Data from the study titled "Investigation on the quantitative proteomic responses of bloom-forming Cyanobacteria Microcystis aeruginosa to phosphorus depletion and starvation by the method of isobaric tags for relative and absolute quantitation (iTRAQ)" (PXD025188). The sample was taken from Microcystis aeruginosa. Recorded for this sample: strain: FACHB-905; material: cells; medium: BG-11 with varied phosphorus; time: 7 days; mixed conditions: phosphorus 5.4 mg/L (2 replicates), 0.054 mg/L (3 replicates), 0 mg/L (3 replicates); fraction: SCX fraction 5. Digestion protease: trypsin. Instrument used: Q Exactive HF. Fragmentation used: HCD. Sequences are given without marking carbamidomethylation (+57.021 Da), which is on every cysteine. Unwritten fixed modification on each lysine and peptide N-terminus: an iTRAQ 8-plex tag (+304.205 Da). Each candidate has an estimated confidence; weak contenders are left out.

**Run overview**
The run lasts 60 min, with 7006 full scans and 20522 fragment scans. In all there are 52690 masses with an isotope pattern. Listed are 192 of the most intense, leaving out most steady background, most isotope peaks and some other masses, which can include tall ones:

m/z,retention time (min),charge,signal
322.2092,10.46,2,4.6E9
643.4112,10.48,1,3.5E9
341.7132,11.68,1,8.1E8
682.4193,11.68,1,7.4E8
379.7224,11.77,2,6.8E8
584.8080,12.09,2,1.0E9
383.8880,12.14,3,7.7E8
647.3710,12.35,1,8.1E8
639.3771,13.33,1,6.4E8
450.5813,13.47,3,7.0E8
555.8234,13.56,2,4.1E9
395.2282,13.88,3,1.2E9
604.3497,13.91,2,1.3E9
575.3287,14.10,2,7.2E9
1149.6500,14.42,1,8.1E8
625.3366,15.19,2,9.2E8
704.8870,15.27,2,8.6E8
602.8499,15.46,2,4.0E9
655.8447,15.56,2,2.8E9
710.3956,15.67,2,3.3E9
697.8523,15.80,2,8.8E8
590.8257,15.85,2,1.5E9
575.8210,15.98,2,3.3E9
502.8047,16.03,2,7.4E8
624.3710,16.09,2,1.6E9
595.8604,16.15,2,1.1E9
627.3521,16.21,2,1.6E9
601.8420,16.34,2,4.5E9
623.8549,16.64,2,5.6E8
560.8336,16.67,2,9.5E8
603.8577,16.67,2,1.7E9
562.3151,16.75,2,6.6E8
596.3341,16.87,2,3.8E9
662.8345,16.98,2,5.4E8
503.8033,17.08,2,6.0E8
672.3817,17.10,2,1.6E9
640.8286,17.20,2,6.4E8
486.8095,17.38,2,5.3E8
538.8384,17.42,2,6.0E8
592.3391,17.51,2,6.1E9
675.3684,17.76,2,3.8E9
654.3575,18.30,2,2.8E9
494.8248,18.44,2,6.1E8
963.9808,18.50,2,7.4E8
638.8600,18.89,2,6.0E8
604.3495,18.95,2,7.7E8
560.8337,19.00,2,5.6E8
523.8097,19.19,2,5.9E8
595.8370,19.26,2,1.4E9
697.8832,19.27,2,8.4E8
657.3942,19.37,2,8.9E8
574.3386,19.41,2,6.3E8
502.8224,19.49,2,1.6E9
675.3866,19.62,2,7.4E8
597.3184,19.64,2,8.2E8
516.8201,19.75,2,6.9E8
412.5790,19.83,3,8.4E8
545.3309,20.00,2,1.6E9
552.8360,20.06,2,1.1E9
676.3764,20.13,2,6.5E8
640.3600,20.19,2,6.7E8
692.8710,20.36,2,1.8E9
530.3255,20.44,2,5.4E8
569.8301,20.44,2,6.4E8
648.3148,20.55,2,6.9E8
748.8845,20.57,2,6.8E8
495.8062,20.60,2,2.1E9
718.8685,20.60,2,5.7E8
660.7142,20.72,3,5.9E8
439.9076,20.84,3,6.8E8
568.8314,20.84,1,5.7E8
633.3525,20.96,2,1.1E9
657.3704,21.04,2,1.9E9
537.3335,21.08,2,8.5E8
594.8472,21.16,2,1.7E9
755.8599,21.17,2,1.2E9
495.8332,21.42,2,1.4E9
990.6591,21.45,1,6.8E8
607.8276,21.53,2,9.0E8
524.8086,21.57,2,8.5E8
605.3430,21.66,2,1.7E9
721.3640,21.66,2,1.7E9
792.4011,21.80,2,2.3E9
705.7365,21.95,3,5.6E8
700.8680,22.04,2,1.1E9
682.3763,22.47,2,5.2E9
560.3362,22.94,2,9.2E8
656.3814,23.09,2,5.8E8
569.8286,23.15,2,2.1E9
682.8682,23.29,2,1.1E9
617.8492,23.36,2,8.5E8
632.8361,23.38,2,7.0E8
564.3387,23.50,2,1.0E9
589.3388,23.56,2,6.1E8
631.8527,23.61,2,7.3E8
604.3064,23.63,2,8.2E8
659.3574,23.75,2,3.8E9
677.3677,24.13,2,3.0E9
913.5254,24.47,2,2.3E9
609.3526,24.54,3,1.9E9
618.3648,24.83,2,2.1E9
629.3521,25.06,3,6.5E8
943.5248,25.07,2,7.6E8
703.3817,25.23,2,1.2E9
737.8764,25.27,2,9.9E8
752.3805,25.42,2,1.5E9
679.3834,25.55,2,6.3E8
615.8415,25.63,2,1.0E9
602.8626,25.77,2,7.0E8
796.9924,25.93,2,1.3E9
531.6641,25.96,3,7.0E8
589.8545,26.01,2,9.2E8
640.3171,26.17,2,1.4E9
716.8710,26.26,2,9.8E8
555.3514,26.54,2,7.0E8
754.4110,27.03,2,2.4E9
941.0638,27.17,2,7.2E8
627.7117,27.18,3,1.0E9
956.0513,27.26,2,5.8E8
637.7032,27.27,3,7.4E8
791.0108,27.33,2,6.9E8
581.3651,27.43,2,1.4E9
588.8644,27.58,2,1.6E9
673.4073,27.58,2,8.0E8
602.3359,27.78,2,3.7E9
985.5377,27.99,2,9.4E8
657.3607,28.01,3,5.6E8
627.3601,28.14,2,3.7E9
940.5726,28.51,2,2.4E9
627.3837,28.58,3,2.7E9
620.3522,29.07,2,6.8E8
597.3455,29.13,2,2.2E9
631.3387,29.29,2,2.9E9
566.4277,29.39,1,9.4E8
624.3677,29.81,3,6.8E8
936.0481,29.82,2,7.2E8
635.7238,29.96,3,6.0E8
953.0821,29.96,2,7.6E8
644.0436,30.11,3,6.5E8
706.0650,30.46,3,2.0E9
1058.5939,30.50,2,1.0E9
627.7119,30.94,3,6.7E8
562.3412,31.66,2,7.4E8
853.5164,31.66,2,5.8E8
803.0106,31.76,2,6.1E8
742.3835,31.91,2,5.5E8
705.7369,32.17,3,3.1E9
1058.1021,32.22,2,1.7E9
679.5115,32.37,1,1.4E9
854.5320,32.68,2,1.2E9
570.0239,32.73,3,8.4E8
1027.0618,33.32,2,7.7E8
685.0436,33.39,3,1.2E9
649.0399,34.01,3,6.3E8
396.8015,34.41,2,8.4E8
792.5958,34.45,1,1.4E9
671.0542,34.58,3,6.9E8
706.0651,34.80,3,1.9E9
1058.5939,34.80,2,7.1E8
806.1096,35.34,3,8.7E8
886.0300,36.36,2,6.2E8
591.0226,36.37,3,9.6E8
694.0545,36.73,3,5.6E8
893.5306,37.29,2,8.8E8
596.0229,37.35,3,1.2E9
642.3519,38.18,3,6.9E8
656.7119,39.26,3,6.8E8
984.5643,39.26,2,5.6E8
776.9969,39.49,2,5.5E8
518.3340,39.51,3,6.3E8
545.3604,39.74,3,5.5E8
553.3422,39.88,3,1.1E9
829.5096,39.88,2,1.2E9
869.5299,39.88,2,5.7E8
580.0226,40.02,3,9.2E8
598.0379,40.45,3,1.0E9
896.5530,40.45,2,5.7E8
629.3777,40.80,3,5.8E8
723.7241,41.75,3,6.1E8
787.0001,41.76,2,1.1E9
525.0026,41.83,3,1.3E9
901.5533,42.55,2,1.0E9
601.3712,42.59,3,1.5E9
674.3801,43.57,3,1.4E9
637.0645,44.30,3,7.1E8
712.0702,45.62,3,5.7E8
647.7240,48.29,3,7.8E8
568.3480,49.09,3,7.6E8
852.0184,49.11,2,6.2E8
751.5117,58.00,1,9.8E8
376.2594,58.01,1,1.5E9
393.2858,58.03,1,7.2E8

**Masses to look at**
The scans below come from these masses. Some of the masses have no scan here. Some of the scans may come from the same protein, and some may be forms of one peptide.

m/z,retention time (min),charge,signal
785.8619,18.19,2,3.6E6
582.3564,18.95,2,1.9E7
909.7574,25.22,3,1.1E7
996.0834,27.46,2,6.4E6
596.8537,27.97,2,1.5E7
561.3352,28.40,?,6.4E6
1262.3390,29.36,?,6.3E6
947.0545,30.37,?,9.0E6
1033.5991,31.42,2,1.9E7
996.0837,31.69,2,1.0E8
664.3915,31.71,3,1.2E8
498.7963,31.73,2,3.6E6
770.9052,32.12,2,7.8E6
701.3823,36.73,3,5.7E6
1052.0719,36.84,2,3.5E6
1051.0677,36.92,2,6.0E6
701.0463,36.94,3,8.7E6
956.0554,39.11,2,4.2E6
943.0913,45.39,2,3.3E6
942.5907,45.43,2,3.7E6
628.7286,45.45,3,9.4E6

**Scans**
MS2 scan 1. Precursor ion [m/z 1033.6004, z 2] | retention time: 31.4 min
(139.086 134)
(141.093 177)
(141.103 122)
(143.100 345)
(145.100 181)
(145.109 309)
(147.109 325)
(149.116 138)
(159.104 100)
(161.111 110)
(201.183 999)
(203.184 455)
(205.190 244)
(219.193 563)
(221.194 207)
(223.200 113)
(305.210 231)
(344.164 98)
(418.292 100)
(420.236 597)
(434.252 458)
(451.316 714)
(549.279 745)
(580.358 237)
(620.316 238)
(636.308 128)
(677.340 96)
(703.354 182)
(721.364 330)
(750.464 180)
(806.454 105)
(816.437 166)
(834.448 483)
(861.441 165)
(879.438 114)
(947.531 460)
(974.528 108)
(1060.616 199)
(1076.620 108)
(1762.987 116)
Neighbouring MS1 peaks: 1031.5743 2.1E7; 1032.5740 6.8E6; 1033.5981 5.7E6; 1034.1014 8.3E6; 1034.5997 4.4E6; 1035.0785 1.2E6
Peak annotations:
- 549.279: b2
- 451.316: y1
- 834.448: b5
- 947.531: b6
- 434.252: b1
- 721.364: b4
- 620.316: b3
- 580.358: y2
- 305.210: tag ion
- 1060.616: b7
- 703.354: b4-H2O
- 750.464: y4
- 816.437: b5-H2O
- 806.454: a5
Candidate sequences: {"EDATLLLQQGIEK": "high, 99%"}
From: Polyphosphate kinase-2-related domain-containing protein (MAE_61320, B0JKA0)

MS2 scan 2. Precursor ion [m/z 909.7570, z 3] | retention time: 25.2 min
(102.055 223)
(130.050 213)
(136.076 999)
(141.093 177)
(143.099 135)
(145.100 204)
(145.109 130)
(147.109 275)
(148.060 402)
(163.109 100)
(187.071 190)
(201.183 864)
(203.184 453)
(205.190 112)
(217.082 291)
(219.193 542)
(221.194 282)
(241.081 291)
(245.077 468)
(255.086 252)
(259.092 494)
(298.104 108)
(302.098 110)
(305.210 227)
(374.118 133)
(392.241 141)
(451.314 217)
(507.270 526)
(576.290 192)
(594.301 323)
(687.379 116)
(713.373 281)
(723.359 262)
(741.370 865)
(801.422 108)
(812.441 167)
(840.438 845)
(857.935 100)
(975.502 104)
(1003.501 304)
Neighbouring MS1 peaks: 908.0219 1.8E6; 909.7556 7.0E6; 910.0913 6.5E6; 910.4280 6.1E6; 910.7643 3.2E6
Peak annotations:
- 136.076: imm. Y
- 741.370: b4
- 840.438: b5
- 507.270: b2
- 259.092: y2-H2O
- 245.077: int ED
- 148.060: y1
- 594.301: b3
- 1003.501: b6
- 217.082: int ED-CO
- 713.373: a4
- 723.359: b4-H2O
- 305.210: tag ion
- 102.055: imm. E
- 130.050: y1-H2O
- 576.290: b3-H2O
- 187.071: int EG
- 812.441: a5
- 392.241: b1
- 374.118: y3-H2O
- 302.098: int GED
- 975.502: a6
Candidate sequences: {"SN(deam)SFVYPTKEEEEGEDEE": "fairly high, 90%"}
From: Large ribosomal subunit protein bL32 (rpmF, B3DFA5)

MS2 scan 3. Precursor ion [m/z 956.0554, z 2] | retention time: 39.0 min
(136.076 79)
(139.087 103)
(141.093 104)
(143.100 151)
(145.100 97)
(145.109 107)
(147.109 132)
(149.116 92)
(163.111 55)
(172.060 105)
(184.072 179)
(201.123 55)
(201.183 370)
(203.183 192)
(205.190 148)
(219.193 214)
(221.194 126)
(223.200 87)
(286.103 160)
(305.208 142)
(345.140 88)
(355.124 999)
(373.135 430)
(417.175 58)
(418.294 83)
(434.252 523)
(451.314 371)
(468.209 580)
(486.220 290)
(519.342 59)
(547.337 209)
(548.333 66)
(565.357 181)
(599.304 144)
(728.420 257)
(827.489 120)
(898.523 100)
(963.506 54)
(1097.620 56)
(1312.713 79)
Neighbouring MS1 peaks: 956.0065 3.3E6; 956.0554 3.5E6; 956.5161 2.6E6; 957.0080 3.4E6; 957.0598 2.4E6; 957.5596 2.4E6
Peak annotations:
- 434.252: b1
- 451.314: y1
- 547.337: b2
- 519.342: a2
- 963.506: b6
Candidate sequences: {"EIPFGDLAALEK": "low, 50%", "anything else": "low, 50%"}
From: N-acetylornithine aminotransferase (argD, B0JLH6), if the peptide is right

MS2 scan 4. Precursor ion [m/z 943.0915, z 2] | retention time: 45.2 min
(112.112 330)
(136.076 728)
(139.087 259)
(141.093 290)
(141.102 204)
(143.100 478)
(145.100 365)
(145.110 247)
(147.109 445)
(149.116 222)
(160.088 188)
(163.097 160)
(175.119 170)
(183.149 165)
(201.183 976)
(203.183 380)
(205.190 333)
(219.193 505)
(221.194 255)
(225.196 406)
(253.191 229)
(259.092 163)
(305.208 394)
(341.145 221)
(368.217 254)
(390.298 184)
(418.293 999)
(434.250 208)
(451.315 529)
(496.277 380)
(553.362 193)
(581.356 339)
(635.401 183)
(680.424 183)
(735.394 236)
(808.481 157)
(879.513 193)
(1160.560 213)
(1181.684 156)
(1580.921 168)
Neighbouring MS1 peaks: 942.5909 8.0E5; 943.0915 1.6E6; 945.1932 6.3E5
Peak annotations:
- 418.293: b1
- 136.076: imm. Y
- 451.315: y1
- 305.208: tag ion
- 581.356: b2
- 879.513: b5
- 553.362: a2
- 390.298: a1
- 680.424: b3
- 808.481: b4
Candidate sequences: {"LYVQALSLLQK via the M+1 peak": "high, 98%"}
From: Photosystem I assembly related protein Ycf37 (ycf37, B0JT75)

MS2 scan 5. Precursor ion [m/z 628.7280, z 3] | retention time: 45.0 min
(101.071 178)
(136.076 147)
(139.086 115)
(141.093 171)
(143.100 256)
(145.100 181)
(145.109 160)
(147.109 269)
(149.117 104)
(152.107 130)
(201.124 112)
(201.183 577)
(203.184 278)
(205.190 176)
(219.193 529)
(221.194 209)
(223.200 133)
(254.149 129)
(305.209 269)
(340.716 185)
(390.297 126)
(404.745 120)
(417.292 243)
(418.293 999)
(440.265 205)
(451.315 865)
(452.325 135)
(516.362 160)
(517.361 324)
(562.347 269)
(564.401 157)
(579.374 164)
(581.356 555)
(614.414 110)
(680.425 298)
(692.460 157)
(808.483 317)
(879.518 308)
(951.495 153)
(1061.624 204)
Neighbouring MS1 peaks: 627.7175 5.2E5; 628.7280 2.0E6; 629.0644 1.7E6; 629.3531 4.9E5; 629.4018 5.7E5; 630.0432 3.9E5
Peak annotations:
- 418.293: b1
- 451.315: y1
- 581.356: b2
- 808.483: b4
- 879.518: b5
- 680.425: b3
- 305.209: tag ion
- 562.347: y2-NH3
- 1061.624: b7-H2O
- 101.071: imm. Q
- 579.374: y2
- 692.460: y3
- 136.076: imm. Y
- 390.297: a1
- 201.124: int LS
Candidate sequences: {"LYVQALSLLQK": "high, 99%"}
From: Photosystem I assembly related protein Ycf37 (ycf37, B0JT75)

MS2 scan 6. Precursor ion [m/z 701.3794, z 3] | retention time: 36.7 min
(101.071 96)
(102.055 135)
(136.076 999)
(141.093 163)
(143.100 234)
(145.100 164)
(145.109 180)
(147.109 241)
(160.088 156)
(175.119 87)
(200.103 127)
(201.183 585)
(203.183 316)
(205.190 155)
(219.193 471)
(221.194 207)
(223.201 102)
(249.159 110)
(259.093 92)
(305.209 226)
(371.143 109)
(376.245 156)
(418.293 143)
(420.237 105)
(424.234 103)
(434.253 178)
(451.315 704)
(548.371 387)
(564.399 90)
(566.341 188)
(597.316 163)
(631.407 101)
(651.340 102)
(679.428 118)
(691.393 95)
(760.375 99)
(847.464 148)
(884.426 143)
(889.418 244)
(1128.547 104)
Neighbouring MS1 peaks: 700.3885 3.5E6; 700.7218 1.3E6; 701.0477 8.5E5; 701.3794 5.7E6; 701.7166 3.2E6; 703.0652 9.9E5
Peak annotations:
- 136.076: imm. Y
- 451.315: y1
- 889.418: b4
- 305.209: tag ion
- 566.341: y2
- 434.253: b1
- 597.316: b2
- 102.055: imm. E
- 679.428: y3
- 1128.547: b7-H2O
- 760.375: b3
Candidate sequences: {"EYYELGSLYLDK via the M+1 peak": "high, 99%"}
From: Photosystem I assembly related protein Ycf37 (ycf37, B0JT75)

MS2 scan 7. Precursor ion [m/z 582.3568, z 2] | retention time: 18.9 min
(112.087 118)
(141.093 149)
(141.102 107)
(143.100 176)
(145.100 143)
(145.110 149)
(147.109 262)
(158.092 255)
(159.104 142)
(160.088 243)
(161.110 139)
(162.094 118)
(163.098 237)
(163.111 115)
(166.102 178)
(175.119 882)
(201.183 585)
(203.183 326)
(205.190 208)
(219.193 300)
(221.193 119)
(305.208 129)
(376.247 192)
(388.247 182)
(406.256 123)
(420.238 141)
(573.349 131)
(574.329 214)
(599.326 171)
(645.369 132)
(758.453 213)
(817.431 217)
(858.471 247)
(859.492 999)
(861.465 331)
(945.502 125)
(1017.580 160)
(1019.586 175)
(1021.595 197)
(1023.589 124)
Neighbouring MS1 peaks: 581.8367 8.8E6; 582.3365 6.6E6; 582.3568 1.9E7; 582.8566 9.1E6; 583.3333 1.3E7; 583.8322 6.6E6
Peak annotations:
- 859.492: b6-NH3
- 175.119: y1
- 158.092: y1-NH3
- 574.329: y5
- 758.453: y7
- 645.369: y6
- 573.349: precursor-H2O++
- 406.256: b1
- 112.087: imm. R-NH3
Candidate sequences: {"TLASQAIR": "medium, 80%", "TLAGQLTR": "very low, 20%"}
Different peptides fit this precursor.
From: N-acetylornithine aminotransferase (argD, B0JLH6), if the peptide is right

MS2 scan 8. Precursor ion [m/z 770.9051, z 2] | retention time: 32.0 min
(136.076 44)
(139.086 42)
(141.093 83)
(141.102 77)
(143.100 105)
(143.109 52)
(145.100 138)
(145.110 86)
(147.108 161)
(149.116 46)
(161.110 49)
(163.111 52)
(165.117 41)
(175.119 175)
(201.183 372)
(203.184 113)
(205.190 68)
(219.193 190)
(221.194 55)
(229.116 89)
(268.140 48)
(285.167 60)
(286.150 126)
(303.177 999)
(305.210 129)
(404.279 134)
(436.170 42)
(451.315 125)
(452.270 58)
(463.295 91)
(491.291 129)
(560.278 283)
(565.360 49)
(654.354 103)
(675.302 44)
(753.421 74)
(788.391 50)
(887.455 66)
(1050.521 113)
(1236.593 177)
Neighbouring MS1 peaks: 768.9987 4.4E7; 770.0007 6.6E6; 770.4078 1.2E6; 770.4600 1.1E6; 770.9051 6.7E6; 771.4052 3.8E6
Peak annotations:
- 303.177: y2
- 560.278: y5
- 175.119: y1
- 305.210: tag ion
- 491.291: b1
- 286.150: y2-NH3
- 1050.521: y9
- 654.354: b2
- 463.295: a1
- 229.116: int ID
- 753.421: b3
- 887.455: y8
- 285.167: y2-H2O
- 788.391: y7
- 136.076: imm. Y
- 675.302: y6
Candidate sequences: {"WYVIDAADQR": "high, 99%"}
From: Large ribosomal subunit protein uL13 (rplM, B0JY35)

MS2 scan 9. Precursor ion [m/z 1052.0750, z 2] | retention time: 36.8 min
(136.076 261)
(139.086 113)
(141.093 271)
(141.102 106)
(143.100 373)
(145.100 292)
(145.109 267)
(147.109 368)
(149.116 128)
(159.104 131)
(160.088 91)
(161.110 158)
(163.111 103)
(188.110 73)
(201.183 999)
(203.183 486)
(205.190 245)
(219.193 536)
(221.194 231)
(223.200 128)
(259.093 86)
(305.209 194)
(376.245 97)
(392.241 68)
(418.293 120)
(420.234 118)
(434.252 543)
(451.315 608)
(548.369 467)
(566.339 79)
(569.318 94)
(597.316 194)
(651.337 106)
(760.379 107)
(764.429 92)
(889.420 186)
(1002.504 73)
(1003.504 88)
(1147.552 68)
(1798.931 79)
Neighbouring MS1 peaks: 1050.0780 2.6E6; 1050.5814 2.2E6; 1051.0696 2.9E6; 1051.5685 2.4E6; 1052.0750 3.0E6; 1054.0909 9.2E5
Peak annotations:
- 451.315: y1
- 434.252: b1
- 136.076: imm. Y
- 305.209: tag ion
- 597.316: b2
- 889.420: b4
- 760.379: b3
- 569.318: a2
- 1003.504: b5 isotope
- 566.339: y2
- 1002.504: b5
Candidate sequences: {"EYYELGSLYLDK via the M+2 peak": "high, 99%"}
From: Photosystem I assembly related protein Ycf37 (ycf37, B0JT75)

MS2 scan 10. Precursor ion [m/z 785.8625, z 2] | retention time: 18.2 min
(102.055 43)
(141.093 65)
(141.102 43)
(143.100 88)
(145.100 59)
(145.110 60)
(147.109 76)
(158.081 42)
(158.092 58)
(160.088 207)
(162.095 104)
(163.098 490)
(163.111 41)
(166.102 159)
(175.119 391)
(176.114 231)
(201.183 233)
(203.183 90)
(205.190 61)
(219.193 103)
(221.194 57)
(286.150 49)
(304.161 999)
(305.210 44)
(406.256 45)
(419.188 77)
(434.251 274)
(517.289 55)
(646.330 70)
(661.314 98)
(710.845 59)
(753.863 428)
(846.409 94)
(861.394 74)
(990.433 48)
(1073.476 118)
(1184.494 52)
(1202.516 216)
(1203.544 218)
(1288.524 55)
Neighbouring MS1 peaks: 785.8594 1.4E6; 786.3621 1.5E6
Peak annotations: no assignments
Candidate sequences: no confident match

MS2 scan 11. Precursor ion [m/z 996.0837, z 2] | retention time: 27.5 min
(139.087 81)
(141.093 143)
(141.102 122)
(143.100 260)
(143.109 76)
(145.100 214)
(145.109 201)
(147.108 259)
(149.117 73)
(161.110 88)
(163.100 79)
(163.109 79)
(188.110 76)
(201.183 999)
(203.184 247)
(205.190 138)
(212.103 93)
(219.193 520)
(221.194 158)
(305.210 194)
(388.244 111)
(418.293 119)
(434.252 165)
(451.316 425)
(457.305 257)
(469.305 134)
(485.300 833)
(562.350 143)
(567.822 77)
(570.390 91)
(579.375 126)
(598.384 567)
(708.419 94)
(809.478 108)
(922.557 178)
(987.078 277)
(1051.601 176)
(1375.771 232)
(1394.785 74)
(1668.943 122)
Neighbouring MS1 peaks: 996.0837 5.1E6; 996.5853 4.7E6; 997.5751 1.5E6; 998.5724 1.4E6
Peak annotations:
- 485.300: b2-H2O
- 598.384: b3-H2O
- 451.316: y1
- 987.078: precursor-H2O++
- 1375.771: y9
- 305.210: tag ion
- 922.557: y5
- 1051.601: y6
- 562.350: y2-NH3
- 579.375: y2
- 809.478: b5-H2O
- 708.419: y3
- 1394.785: b10-H2O
Candidate sequences: {"TPLPNLETLEQK": "high, 99%"}
From: Large ribosomal subunit protein uL13 (rplM, B0JY35)

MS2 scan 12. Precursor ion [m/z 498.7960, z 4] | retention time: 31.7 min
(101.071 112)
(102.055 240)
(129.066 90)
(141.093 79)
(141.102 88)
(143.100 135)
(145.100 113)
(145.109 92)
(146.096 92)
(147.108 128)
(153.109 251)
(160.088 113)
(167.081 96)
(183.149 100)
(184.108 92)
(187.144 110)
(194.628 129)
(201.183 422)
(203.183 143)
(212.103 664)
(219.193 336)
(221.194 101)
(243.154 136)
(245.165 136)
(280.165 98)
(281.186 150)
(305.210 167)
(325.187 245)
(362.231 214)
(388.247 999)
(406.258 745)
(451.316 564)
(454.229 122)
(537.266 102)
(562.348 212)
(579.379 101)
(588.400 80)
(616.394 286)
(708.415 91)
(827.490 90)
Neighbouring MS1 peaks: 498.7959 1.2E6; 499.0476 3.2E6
Peak annotations:
- 406.258: b1
- 451.316: y1
- 616.394: b3
- 325.187: int LPN
- 102.055: imm. E
- 562.348: y2-NH3
- 305.210: tag ion
- 454.229: int PNLE
- 101.071: imm. Q
- 579.379: y2
- 708.415: y3
- 827.490: b5
- 588.400: a3
Candidate sequences: {"TPLPNLETLEQK via the M+1 peak": "high, 99%"}
From: Large ribosomal subunit protein uL13 (rplM, B0JY35)

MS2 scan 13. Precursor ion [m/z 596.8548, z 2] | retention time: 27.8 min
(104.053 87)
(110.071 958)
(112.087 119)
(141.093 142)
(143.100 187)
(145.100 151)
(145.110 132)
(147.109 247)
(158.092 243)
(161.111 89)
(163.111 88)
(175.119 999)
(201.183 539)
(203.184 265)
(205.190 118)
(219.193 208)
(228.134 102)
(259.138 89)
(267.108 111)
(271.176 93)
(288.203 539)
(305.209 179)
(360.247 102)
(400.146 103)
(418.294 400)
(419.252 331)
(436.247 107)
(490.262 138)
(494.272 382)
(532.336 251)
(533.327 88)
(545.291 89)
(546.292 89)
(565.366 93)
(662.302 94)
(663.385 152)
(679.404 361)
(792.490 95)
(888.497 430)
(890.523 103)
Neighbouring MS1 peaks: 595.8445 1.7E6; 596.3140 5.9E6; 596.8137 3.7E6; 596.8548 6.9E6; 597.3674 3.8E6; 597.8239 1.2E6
Peak annotations:
- 175.119: y1
- 288.203: y2
- 888.497: b5-NH3
- 419.252: b1
- 532.336: b2
- 158.092: y1-NH3
- 663.385: b3
- 112.087: imm. R-NH3
- 271.176: y2-NH3
- 104.053: imm. M
Candidate sequences: {"NIMLEIR": "high, 99%"}
From: Peptide chain release factor 1 (prfA, B0JYC5)

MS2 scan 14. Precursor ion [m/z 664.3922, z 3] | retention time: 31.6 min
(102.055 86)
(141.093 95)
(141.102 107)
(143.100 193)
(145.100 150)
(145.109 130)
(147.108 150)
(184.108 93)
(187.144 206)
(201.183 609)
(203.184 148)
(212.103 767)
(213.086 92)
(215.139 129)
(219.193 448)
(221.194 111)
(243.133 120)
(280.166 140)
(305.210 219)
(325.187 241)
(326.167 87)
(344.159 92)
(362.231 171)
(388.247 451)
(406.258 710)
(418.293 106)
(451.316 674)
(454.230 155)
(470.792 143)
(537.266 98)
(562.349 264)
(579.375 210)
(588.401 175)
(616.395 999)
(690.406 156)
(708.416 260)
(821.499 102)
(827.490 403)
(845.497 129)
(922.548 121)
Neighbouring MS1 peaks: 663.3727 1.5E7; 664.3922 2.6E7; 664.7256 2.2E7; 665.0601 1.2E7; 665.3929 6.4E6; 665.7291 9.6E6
Same neutral mass as scan 11, in a different charge state, but 4 min later. Shared peaks include that scan's y1, y2, y3 and y5.
Peak annotations:
- 616.395: b3
- 212.103: int PN
- 406.258: b1
- 451.316: y1
- 827.490: b5
- 562.349: y2-NH3
- 708.416: y3
- 325.187: int LPN
- 305.210: tag ion
- 579.375: y2
- 187.144: int TL-CO
- 588.401: a3
- 690.406: y3-H2O
- 454.230: int PNLE
- 215.139: int TL
- 922.548: y5
- 243.133: int LE
- 821.499: y4
- 184.108: int PN-CO
- 102.055: imm. E
Candidate sequences: {"TPLPNLETLEQK": "high, 99%"}
From: Large ribosomal subunit protein uL13 (rplM, B0JY35)

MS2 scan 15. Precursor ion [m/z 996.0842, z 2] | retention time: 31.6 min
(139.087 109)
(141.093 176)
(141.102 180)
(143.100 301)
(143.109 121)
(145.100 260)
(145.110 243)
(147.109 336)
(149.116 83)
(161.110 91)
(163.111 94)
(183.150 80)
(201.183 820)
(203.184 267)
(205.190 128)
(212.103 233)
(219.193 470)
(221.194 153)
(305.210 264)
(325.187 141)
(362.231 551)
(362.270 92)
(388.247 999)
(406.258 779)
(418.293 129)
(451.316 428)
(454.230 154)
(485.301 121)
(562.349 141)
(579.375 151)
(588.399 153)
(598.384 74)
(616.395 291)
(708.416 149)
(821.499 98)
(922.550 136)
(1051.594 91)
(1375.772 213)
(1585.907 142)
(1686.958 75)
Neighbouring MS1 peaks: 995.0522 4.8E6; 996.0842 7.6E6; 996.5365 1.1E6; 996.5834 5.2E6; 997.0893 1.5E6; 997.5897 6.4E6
Same neutral mass as scan 14, at another charge and at about the same time. Recurring here: scan 14's b1, b3, y1, y2, y3, y4 and y5.
Peak annotations:
- 406.258: b1
- 451.316: y1
- 616.395: b3
- 305.210: tag ion
- 1375.772: y9
- 454.230: int PNLE
- 588.399: a3
- 579.375: y2
- 708.416: y3
- 1585.907: y11
- 562.349: y2-NH3
- 325.187: int LPN
- 922.550: y5
- 485.301: b2-H2O
- 821.499: y4
- 1051.594: y6
- 598.384: b3-H2O
Candidate sequences: {"TPLPNLETLEQK": "high, 99%"}
From: Large ribosomal subunit protein uL13 (rplM, B0JY35)

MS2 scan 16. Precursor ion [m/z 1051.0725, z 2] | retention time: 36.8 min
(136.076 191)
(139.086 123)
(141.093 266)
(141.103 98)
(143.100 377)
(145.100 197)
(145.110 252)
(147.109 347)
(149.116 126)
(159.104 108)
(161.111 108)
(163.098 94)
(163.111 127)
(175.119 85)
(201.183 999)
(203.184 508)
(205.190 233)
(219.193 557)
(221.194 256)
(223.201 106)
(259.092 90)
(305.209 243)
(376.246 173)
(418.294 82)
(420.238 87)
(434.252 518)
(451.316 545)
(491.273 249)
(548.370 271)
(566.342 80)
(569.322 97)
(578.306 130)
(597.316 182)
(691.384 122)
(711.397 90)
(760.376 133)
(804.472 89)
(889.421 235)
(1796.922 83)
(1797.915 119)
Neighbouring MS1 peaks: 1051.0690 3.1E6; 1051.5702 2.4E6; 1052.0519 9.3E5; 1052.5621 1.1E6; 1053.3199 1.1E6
Peak annotations:
- 451.316: y1
- 434.252: b1
- 305.209: tag ion
- 889.421: b4
- 136.076: imm. Y
- 597.316: b2
- 760.376: b3
- 569.322: a2
- 566.342: y2
Candidate sequences: {"EYYELGSLYLDK": "fairly high, 90%"}
From: Photosystem I assembly related protein Ycf37 (ycf37, B0JT75)

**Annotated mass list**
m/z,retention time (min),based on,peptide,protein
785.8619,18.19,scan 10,unassigned,-
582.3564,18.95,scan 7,TLASQAIR (uncertain),"argD, if the peptide is right"
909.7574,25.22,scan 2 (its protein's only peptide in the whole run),SN(deam)SFVYPTKEEEEGEDEE,rpmF (rests on one peptide)
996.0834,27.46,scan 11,TPLPNLETLEQK,rplM
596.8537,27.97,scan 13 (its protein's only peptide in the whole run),NIMLEIR,prfA (rests on one peptide)
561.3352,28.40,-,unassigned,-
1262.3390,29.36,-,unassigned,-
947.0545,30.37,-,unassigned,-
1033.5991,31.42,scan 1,EDATLLLQQGIEK,Polyphosphate kinase-2-related domain-containing protein (B0JKA0)
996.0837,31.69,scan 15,TPLPNLETLEQK,rplM
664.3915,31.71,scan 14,TPLPNLETLEQK,rplM
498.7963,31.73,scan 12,TPLPNLETLEQK via the M+1 peak,rplM
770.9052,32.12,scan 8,WYVIDAADQR,rplM
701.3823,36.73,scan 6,EYYELGSLYLDK via the M+1 peak,ycf37
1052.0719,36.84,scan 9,EYYELGSLYLDK via the M+2 peak,ycf37
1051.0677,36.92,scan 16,EYYELGSLYLDK,ycf37
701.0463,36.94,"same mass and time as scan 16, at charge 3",EYYELGSLYLDK,ycf37
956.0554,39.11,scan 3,EIPFGDLAALEK (only a guess),"argD, if the peptide is right"
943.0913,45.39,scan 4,LYVQALSLLQK via the M+1 peak,ycf37
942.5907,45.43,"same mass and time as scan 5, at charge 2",LYVQALSLLQK,ycf37
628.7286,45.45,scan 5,LYVQALSLLQK,ycf37

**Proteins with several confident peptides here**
- Scans 4, 5, 6, 9 and 16: 2 peptides of Photosystem I assembly related protein Ycf37 (ycf37, B0JT75). These scans cover residues 54-65 and 67-77 of its 178 residues.
- Scans 8, 11, 12, 14 and 15: 2 peptides of Large ribosomal subunit protein uL13 (rplM, B0JY35). These scans cover residues 4-25 of its 151 residues.